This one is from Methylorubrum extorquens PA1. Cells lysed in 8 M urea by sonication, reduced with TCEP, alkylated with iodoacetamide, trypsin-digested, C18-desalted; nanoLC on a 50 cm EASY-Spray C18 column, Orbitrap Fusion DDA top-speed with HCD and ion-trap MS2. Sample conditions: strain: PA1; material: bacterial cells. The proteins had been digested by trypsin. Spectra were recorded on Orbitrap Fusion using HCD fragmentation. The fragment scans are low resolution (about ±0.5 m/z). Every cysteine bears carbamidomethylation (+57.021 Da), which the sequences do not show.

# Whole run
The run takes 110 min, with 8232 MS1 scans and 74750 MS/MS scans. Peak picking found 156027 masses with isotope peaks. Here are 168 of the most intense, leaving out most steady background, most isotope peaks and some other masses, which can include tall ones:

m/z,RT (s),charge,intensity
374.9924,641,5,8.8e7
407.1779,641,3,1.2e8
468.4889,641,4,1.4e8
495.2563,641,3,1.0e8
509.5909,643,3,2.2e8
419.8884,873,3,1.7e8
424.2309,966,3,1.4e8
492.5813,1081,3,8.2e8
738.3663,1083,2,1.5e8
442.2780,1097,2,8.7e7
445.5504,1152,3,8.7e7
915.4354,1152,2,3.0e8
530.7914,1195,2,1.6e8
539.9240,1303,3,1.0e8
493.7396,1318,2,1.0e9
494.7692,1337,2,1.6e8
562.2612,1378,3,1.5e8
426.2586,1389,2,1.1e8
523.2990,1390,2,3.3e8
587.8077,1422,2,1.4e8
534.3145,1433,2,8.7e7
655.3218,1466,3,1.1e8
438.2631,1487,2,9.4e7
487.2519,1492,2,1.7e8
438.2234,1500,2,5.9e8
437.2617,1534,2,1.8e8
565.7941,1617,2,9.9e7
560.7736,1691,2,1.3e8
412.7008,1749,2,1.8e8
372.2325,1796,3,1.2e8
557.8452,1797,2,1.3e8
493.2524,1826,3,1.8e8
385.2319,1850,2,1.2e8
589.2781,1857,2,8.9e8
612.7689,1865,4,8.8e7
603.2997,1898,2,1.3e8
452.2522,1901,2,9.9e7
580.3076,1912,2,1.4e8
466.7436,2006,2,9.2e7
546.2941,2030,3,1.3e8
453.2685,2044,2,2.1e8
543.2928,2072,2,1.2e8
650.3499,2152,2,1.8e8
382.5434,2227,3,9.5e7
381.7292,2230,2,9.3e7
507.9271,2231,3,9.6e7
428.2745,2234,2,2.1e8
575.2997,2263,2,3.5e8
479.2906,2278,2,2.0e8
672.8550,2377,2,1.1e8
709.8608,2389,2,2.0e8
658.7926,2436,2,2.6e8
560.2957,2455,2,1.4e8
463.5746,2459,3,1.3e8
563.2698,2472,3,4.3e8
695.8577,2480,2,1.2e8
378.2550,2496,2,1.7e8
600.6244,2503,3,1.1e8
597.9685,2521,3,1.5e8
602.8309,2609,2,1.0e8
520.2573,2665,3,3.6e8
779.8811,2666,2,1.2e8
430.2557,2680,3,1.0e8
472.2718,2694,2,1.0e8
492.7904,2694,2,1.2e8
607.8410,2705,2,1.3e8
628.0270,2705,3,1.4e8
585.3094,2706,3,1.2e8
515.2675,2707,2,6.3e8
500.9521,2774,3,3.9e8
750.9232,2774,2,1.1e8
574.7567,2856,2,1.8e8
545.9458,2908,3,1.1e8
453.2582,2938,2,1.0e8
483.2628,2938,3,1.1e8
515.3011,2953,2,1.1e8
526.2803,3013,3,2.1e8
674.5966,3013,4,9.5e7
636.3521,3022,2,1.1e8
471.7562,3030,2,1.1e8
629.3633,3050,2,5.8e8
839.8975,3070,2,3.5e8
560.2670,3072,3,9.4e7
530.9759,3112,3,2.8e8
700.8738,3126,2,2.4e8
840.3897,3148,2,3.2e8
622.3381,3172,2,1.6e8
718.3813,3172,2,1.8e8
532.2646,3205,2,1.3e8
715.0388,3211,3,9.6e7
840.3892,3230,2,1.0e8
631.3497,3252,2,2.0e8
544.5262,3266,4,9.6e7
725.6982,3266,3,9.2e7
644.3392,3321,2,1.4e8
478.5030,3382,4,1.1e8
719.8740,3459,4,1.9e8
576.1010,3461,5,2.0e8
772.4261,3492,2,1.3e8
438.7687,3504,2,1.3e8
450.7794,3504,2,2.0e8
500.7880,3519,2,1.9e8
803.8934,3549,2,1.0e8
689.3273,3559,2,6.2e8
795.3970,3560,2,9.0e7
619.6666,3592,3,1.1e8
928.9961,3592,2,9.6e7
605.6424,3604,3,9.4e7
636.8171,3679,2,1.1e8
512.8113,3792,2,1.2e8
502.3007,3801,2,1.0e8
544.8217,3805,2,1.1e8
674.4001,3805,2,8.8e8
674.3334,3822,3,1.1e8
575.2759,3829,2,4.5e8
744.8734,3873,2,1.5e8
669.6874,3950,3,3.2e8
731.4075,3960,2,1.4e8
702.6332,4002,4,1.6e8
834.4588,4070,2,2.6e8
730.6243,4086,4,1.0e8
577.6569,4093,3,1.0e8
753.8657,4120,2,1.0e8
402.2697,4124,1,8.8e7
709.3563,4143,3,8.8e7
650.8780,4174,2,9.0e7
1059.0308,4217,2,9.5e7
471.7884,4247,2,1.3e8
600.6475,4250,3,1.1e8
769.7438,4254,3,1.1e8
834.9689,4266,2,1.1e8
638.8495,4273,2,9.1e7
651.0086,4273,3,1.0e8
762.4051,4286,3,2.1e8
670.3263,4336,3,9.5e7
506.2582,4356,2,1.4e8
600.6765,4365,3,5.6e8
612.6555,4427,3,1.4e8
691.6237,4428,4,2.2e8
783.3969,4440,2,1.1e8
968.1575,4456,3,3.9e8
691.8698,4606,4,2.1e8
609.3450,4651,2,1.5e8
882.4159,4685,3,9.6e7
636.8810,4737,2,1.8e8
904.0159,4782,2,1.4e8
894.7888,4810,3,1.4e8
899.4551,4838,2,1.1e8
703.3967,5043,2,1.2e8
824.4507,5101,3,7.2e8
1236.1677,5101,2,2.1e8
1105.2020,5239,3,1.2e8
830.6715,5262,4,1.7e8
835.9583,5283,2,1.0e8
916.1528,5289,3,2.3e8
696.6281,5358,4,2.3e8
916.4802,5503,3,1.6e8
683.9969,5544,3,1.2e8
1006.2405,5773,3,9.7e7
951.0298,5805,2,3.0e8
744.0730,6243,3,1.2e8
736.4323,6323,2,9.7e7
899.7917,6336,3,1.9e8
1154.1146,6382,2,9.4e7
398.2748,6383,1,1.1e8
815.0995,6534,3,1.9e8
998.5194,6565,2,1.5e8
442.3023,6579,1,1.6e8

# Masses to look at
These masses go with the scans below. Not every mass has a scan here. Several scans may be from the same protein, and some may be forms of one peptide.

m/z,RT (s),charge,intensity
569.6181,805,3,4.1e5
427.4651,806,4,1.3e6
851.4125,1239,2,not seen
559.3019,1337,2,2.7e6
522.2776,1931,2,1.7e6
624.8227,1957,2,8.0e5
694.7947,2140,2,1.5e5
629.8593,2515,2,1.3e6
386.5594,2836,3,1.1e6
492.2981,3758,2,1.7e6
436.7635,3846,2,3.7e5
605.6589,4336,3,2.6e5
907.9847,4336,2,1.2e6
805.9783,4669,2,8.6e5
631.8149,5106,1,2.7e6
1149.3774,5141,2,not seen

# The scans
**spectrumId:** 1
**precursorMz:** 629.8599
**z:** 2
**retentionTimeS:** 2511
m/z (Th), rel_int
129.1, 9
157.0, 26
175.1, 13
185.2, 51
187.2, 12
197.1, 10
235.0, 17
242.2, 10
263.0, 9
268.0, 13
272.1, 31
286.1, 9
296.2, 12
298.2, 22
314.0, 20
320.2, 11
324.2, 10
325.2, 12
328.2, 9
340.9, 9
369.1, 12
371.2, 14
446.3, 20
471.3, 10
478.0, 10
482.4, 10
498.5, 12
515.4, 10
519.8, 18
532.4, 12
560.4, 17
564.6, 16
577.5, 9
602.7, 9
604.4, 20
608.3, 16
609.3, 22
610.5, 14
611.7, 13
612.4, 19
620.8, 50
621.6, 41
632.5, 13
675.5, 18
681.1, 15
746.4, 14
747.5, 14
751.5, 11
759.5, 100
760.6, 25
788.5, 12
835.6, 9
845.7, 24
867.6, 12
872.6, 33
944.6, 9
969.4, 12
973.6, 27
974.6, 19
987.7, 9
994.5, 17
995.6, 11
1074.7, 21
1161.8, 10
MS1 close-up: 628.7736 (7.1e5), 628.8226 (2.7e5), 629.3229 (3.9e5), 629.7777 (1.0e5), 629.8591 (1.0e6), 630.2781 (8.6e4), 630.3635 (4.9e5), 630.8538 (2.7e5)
Interpreted peaks: 175.1 [y1] | 185.2 [b2] | 286.1 [b3] | 328.2 [y3-NH3] | 446.3 [y4] | 482.4 [b5-H2O] | 560.4 [y5] | 620.8 [prec-H2O++] | 759.5 [y7] | 760.6 [y7 isotope] | 872.6 [y8] | 973.6 [y9] | 974.6 [y9 isotope] | 1074.7 [y10]
Assignment: LATTLQANTGLR
Confidence in the match: confident
Also possible: none in contention

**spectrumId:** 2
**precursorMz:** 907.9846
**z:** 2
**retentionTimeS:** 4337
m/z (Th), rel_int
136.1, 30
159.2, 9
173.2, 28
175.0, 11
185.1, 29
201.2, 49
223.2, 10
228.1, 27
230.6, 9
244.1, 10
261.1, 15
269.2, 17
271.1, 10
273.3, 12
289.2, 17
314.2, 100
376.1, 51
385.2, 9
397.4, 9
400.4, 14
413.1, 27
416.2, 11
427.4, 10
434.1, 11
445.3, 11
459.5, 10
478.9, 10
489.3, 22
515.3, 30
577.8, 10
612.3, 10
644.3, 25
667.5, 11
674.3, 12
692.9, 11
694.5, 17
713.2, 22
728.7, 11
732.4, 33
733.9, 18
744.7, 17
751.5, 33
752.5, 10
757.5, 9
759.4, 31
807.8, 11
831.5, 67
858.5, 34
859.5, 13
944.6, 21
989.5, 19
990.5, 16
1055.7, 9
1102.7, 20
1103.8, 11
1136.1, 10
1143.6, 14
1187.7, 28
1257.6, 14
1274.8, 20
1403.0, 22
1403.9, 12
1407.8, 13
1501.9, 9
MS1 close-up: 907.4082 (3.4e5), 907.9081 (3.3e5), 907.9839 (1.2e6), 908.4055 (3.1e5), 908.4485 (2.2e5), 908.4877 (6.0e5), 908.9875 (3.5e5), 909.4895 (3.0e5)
Interpreted peaks: 173.2 [a2] | 201.2 [b2] | 271.1 [y2-H2O] | 289.2 [y2] | 314.2 [b3] | 376.1 [y3] | 489.3 [y4] | 732.4 [y6] | 751.5 [y13++] | 831.5 [y7] | 944.6 [y8] | 1055.7 [y9-NH3 or a10] | 1187.7 [y10] | 1274.8 [y11] | 1501.9 [y13]
Assignment: SLLVQSDQIVDQISNR
Confidence in the match: confident
Also possible: none in contention

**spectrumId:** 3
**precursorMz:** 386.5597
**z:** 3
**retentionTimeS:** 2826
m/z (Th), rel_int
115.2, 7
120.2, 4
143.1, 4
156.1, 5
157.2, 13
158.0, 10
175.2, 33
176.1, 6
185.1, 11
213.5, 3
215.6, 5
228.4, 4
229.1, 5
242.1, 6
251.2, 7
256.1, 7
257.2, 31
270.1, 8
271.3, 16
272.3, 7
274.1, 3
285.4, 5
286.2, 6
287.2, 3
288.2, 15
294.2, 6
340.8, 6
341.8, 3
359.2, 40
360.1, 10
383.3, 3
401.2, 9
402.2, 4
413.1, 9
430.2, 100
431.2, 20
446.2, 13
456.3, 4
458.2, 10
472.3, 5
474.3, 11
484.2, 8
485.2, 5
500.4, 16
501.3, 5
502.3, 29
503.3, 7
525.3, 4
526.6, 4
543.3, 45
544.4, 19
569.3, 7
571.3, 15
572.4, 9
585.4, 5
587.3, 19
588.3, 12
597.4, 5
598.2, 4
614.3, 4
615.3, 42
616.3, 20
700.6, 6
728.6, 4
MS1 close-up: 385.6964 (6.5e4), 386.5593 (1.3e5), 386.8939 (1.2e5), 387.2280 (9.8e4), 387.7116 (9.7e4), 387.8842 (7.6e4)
Interpreted peaks: 157.2 [y1-H2O] | 175.2 [y1] | 270.1 [y2-H2O] | 271.3 [y2-NH3] | 286.2 [b2] | 288.2 [y2] | 359.2 [y3] | 360.1 [y3 isotope] | 401.2 [b3] | 430.2 [y4] | 431.2 [y4 isotope] | 474.3 [a4] | 484.2 [b4-H2O] | 502.3 [b4] | 503.3 [b4 isotope] | 543.3 [y5] | 544.4 [y5 isotope] | 615.3 [b5] | 616.3 [b5 isotope]
Assignment: ERDTLLAALR
Confidence in the match: confident
Also possible: none in contention

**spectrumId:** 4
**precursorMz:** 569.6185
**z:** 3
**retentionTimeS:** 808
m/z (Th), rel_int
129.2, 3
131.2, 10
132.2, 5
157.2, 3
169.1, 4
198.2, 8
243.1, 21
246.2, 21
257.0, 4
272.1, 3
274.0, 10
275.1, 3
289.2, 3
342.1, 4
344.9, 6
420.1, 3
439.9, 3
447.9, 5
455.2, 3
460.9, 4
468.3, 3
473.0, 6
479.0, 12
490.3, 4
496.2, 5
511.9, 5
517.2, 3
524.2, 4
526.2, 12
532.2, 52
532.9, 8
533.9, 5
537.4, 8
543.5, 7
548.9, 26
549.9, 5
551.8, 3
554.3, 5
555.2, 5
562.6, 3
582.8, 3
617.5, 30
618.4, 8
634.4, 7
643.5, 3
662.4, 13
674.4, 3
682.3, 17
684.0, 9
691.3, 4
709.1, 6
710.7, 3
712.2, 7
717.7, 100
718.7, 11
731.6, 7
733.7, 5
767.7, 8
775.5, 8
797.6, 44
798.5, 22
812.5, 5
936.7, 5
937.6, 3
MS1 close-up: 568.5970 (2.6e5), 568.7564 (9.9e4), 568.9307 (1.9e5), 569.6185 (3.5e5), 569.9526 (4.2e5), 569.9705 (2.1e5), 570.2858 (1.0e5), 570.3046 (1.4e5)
Interpreted peaks: 246.2 [y2] | 274.0 [b2] | 479.0 [y14+++] | 526.2 [y5-NH3 or y15-H2O+++] | 532.2 [b10++ or y15+++] | 548.9 [y11++] | 582.8 [b11++] | 617.5 [y12++] | 682.3 [y13++] | 717.7 [y14++] | 797.6 [y15++] | 812.5 [y8]
Assignment: ICAEHGARPATPAEAR
Confidence in the match: confident
Also possible: none in contention

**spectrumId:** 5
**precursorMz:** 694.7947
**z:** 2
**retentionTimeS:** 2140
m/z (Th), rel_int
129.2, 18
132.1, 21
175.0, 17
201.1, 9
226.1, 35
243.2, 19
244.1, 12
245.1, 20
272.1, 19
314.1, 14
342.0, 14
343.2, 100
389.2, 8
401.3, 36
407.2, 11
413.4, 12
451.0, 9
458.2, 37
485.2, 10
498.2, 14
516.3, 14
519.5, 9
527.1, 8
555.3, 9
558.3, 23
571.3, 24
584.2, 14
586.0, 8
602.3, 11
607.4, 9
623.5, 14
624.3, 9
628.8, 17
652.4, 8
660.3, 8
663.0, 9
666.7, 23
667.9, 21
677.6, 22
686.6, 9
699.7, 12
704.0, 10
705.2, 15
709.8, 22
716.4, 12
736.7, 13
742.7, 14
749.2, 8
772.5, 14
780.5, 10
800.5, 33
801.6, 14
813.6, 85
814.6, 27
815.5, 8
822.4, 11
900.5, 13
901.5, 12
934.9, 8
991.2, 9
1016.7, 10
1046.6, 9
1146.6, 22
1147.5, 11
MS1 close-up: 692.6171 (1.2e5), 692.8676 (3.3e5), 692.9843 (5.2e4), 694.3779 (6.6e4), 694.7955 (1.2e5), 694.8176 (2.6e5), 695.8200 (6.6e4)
Interpreted peaks: 175.0 [y1] | 245.1 [b2] | 342.0 [b3-H2O] | 401.3 [y3] | 451.0 [y8++] | 498.2 [y4-H2O] | 516.3 [y4] | 558.3 [b5-H2O] | 716.4 [y6] | 813.6 [y7] | 814.6 [y7 isotope] | 900.5 [y8]
Assignment: EDDESPSLDPER
Confidence in the match: confident
Also possible: none in contention

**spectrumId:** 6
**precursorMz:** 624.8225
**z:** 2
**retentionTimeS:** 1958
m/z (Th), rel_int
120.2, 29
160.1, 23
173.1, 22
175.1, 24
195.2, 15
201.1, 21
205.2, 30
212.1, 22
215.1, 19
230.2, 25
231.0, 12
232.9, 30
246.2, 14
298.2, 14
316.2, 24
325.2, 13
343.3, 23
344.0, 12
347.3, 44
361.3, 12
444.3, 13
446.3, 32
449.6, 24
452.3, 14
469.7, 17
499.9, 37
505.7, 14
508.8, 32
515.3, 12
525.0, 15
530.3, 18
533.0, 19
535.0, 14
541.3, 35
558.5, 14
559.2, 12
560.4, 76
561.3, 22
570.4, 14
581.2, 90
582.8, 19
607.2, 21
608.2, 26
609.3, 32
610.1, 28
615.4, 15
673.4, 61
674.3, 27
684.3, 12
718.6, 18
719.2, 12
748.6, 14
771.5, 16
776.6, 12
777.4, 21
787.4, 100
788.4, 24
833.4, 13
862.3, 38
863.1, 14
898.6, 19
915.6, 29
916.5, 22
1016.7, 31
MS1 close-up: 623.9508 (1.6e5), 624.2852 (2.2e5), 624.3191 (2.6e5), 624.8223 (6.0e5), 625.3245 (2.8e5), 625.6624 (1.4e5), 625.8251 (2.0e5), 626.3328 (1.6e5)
Interpreted peaks: 175.1 [y1] | 205.2 [a2] | 215.1 [b2-H2O] | 246.2 [y2] | 316.2 [b3-H2O] | 347.3 [y3] | 446.3 [y4] | 508.8 [y9++] | 559.2 [b5-NH3] | 560.4 [y5] | 561.3 [y5 isotope] | 673.4 [y6] | 674.3 [y6 isotope] | 787.4 [y7] | 788.4 [y7 isotope] | 915.6 [y8] | 1016.7 [y9]
Assignment: MTTQNLNVTAR
Confidence in the match: confident
Also possible: none in contention

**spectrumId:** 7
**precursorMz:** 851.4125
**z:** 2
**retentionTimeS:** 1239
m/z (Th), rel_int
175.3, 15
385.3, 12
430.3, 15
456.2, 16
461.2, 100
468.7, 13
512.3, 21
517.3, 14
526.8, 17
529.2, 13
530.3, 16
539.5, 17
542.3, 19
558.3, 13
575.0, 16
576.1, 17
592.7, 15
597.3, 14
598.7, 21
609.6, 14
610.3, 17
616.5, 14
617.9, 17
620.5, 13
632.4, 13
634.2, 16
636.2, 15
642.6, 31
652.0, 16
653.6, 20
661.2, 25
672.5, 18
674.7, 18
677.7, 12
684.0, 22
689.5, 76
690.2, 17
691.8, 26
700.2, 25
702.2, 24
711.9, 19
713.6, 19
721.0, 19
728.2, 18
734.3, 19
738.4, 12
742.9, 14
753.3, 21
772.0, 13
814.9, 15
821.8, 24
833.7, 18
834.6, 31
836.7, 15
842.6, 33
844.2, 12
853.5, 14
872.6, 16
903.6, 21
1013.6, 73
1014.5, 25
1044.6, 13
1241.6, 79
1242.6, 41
Interpreted peaks: 175.3 [y1] | 461.2 [y4] | 558.3 [y5-H2O] | 576.1 [y5] | 597.3 [b5-NH3] | 672.5 [y6-NH3] | 689.5 [y6] | 842.6 [prec-H2O++] | 1013.6 [b9] | 1014.5 [b9 isotope] | 1241.6 [b11] | 1242.6 [b11 isotope]
Assignment: AEREQAVNDIDGTQR
Confidence in the match: probable
Also possible: none in contention

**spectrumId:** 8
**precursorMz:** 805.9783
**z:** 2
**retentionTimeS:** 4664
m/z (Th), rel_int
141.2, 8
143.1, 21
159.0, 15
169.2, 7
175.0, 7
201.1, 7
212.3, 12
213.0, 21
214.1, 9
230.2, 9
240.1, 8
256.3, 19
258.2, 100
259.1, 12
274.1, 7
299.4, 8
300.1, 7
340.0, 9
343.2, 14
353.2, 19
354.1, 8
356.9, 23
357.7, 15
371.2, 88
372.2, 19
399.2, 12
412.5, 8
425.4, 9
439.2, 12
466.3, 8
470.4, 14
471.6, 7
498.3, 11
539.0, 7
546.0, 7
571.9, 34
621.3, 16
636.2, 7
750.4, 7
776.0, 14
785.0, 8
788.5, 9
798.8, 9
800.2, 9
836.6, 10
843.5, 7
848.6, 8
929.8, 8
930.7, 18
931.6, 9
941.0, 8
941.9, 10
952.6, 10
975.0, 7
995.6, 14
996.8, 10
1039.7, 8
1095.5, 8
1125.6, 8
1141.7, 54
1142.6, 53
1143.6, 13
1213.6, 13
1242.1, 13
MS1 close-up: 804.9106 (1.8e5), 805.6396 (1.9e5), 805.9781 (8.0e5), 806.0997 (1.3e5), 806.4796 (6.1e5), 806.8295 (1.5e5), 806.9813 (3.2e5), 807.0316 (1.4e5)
Interpreted peaks: 141.2 [b2-H2O] | 230.2 [a3] | 240.1 [b3-H2O] | 258.2 [b3] | 343.2 [a4] | 371.2 [b4] | 372.2 [b4 isotope] | 399.2 [y4-NH3] | 470.4 [b5] | 750.4 [b8-H2O] | 843.5 [y8] | 930.7 [y9] | 931.6 [y9 isotope] | 995.6 [b10] | 1141.7 [y11]
Assignment: SAVIVPNSNLISGIVK
Confidence in the match: probable
Also possible: none in contention

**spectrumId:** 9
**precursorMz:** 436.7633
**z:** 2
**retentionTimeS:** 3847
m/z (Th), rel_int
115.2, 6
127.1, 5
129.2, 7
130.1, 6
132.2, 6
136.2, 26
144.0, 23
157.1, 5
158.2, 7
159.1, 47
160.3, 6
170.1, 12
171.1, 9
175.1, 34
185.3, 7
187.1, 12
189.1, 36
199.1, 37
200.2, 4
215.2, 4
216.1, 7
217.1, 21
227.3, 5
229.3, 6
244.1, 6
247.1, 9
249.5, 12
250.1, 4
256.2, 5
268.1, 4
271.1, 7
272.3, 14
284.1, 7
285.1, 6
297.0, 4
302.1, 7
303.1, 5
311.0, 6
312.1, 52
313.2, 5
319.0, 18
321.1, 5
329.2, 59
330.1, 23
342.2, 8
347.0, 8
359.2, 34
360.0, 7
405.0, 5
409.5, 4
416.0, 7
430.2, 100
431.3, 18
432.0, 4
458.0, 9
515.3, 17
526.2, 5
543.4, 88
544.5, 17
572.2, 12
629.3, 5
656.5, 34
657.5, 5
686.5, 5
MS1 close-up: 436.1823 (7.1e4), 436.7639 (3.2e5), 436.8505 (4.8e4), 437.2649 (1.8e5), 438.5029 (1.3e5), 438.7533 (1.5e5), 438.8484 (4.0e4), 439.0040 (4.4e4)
Relative to scan 3, this peptide measures about 285.15 Da lighter. The peaks in common include scan 3's y1, y3, y4 and y5. Shifted by that mass: scan 3's b4 to 217.1 (b2 here), b5 to 330.1 (b3 here).
Interpreted peaks: 157.1 [y1-H2O] | 175.1 [y1] | 189.1 [a2] | 199.1 [b2-H2O] | 217.1 [b2] | 271.1 [y2-NH3] | 272.3 [y5++] | 302.1 [a3] | 312.1 [b3-H2O] | 329.2 [y6++] | 330.1 [b3] | 342.2 [y3-NH3] | 359.2 [y3] | 360.0 [y3 isotope] | 430.2 [y4] | 431.3 [y4 isotope] | 543.4 [y5] | 544.5 [y5 isotope] | 656.5 [y6] | 657.5 [y6 isotope]
Assignment: DTLLAALR
Confidence in the match: confident
Also possible: none in contention

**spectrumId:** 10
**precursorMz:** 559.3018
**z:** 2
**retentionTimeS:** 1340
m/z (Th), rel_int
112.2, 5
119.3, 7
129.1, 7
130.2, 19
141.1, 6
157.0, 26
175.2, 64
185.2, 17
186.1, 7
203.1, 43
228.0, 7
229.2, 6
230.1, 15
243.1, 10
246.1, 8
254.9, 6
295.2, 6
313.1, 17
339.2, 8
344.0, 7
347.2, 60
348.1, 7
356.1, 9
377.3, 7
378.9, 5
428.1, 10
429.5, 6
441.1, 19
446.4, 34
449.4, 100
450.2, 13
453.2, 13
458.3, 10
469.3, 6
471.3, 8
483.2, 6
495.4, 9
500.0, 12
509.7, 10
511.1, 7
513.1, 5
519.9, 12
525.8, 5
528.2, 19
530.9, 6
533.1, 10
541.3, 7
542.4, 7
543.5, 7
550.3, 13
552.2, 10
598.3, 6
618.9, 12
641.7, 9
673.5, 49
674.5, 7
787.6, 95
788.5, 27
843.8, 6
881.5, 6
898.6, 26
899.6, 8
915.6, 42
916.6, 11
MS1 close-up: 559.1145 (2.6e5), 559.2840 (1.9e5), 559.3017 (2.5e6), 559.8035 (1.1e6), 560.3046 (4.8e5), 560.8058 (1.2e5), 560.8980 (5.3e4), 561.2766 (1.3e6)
Compared with scan 6, the neutral mass is about 131.04 Da lighter. Shared peaks include that scan's y2, y3, y4, y6, y7 and y8.
Interpreted peaks: 175.2 [y1 or a2] | 185.2 [b2-H2O] | 203.1 [b2] | 229.2 [y2-NH3] | 246.1 [y2] | 347.2 [y3] | 446.4 [y4] | 449.4 [y8-H2O++] | 458.3 [y8++] | 500.0 [y9-H2O++] | 541.3 [b5-NH3] | 543.5 [y5-NH3] | 550.3 [prec-H2O++] | 673.5 [y6] | 674.5 [y6 isotope] | 787.6 [y7] | 788.5 [y7 isotope] | 898.6 [y8-NH3] | 899.6 [y8-NH3 isotope] | 915.6 [y8] | 916.6 [y8 isotope]
Assignment: TTQNLNVTAR
Confidence in the match: confident
Also possible: none in contention

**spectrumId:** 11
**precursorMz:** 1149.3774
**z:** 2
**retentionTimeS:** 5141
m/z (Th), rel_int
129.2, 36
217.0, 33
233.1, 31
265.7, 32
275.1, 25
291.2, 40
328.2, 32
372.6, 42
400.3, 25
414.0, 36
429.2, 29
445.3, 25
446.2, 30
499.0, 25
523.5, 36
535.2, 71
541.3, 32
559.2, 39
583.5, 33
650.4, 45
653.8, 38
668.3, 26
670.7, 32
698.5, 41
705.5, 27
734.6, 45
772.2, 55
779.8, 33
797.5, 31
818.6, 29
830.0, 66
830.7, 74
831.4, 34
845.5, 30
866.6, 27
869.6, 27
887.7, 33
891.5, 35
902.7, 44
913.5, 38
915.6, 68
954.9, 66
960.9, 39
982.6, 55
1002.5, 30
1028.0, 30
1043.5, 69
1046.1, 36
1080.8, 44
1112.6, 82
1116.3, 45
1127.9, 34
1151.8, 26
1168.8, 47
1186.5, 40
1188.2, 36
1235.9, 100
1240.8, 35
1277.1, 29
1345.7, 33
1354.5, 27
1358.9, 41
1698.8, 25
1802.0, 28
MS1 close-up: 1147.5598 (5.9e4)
Interpreted peaks: none
Assignment: no confident match

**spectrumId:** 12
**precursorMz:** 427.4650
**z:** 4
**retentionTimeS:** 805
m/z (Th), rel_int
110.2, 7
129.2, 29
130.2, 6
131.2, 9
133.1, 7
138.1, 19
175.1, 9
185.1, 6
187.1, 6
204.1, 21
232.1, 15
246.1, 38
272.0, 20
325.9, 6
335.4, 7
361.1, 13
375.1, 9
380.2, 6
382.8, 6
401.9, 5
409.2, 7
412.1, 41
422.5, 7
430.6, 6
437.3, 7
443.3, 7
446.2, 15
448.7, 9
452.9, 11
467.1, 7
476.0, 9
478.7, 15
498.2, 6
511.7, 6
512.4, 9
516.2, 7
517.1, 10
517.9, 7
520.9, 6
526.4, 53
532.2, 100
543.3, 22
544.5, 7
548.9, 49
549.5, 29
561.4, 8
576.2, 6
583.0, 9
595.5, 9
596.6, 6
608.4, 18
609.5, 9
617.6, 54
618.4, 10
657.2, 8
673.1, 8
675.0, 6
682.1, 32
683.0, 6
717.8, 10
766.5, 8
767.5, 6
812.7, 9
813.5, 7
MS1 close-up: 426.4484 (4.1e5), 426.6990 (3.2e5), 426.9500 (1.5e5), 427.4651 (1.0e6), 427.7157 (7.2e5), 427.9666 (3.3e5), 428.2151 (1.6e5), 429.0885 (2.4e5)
Same neutral mass as scan 4, in a different charge state and at about the same time. Shared peaks include that scan's b11++, y2, y11++, y12++, y13++, y14++ and y14+++.
Interpreted peaks: 110.2 [immonium H] | 175.1 [y1] | 246.1 [y2] | 375.1 [y3] | 412.1 [y12+++] | 446.2 [y4] | 448.7 [b8++] | 476.0 [y9-H2O++] | 478.7 [y14+++] | 532.2 [b10++ or y15+++] | 543.3 [y5] | 544.5 [y5 isotope] | 548.9 [y11++] | 583.0 [b11++] | 608.4 [y12-H2O++] | 617.6 [y12++] | 682.1 [y13++] | 717.8 [y14++]
Assignment: ICAEHGARPATPAEAR
Confidence in the match: confident
Also possible: none in contention

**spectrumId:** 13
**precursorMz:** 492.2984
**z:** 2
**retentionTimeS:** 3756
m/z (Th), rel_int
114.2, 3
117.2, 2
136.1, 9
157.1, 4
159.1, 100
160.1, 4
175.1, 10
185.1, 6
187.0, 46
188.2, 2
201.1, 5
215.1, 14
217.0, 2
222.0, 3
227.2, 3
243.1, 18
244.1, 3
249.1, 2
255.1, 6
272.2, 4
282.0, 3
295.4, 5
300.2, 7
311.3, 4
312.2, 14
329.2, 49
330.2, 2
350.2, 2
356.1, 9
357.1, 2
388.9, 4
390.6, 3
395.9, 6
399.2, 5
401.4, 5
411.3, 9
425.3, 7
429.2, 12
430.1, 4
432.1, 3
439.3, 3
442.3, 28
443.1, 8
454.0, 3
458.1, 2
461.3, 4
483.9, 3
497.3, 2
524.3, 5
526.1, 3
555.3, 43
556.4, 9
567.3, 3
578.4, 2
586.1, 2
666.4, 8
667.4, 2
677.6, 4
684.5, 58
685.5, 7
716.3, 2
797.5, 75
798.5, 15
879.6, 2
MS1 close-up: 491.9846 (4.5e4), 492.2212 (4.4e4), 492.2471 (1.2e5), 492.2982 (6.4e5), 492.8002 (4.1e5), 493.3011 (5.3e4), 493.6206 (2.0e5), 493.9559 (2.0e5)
Interpreted peaks: 157.1 [y1-H2O] | 159.1 [a2] | 175.1 [y1] | 187.0 [b2] | 300.2 [b3] | 312.2 [y3-NH3] | 329.2 [y3] | 399.2 [y7++] | 411.3 [b4-H2O] | 425.3 [y4-NH3] | 429.2 [b4] | 430.1 [b4 isotope] | 442.3 [y4] | 524.3 [b5-H2O] | 555.3 [y5] | 556.4 [y5 isotope] | 666.4 [y6-H2O] | 684.5 [y6] | 685.5 [y6 isotope] | 797.5 [y7] | 798.5 [y7 isotope] | 879.6 [y8-NH3]
Assignment: SVIELLGPR
Confidence in the match: confident
Also possible: none in contention

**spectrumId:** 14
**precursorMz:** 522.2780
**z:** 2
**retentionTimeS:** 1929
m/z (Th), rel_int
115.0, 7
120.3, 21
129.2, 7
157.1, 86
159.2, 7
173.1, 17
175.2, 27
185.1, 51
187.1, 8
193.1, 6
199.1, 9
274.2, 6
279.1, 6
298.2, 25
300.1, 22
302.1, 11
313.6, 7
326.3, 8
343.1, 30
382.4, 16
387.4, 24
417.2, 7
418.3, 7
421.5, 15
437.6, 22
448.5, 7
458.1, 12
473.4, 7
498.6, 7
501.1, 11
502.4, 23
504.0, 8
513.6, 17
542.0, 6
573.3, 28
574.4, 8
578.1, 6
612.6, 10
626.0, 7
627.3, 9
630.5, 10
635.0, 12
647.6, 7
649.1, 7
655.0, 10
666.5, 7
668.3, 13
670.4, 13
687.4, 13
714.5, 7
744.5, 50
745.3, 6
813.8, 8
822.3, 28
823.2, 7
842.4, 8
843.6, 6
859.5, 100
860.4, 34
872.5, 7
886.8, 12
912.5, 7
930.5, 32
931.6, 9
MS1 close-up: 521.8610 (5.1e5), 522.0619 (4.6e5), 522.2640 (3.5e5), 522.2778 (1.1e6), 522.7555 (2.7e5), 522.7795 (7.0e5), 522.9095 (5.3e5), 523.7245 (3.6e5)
Interpreted peaks: 157.1 [a2] | 175.2 [y1] | 185.1 [b2] | 274.2 [y2] | 387.4 [y3] | 502.4 [y4] | 513.6 [prec-H2O++] | 573.3 [y5] | 574.4 [y5 isotope] | 670.4 [y6-NH3] | 687.4 [y6] | 744.5 [y7] | 842.4 [y8-NH3] | 859.5 [y8] | 860.4 [y8 isotope] | 912.5 [y9-H2O] | 930.5 [y9] | 931.6 [y9 isotope]
Assignment: LADGNADLVR
Confidence in the match: confident
Also possible: none in contention

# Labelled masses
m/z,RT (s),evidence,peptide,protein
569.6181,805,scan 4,ICAEHGARPATPAEAR,3-keto-5-aminohexanoate cleavage protein (A0A1S1P4Q5)
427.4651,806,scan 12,ICAEHGARPATPAEAR,3-keto-5-aminohexanoate cleavage protein (A0A1S1P4Q5)
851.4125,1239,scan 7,AEREQAVNDIDGTQR,Mechanosensitive ion channel family protein (A0AAX3WES0)
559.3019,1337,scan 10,TTQNLNVTAR,Uncharacterized protein (A0A1S1P6N6)
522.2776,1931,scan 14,LADGNADLVR,3-keto-5-aminohexanoate cleavage protein (A0A1S1P4Q5)
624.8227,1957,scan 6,MTTQNLNVTAR,Uncharacterized protein (A0A1S1P6N6)
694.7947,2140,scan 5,EDDESPSLDPER,3-keto-5-aminohexanoate cleavage protein (A0A1S1P4Q5)
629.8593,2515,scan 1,LATTLQANTGLR,Mechanosensitive ion channel family protein (A0AAX3WES0)
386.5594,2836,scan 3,ERDTLLAALR,Uncharacterized protein (A0A1S1P6N6)
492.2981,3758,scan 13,SVIELLGPR,Mechanosensitive ion channel family protein (A0AAX3WES0)
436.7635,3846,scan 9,DTLLAALR,Uncharacterized protein (A0A1S1P6N6)
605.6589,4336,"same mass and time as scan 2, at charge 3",SLLVQSDQIVDQISNR,Mechanosensitive ion channel family protein (A0AAX3WES0)
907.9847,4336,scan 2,SLLVQSDQIVDQISNR,Mechanosensitive ion channel family protein (A0AAX3WES0)
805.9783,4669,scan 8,SAVIVPNSNLISGIVK,Mechanosensitive ion channel family protein (A0AAX3WES0)
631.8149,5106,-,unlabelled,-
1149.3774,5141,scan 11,unlabelled,-

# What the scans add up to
- Scans 1, 2, 7, 8 and 13: 5 peptides of Mechanosensitive ion channel family protein (KEC54_27525, A0AAX3WES0, Methylorubrum extorquens). These scans cover residues 137-145, 174-188, 192-207, 524-535 and 727-742 of its 909 residues.
- Scans 3, 6, 9 and 10: 4 peptides of Uncharacterized protein (BK022_10285, A0A1S1P6N6, Methylorubrum extorquens). These scans cover residues 1-21 of its 76 residues.
- Scans 4, 5, 12 and 14: 3 peptides of 3-keto-5-aminohexanoate cleavage protein (BK022_14080, A0A1S1P4Q5, Methylorubrum extorquens). These scans cover residues 51-62, 239-248 and 253-268 of its 274 residues.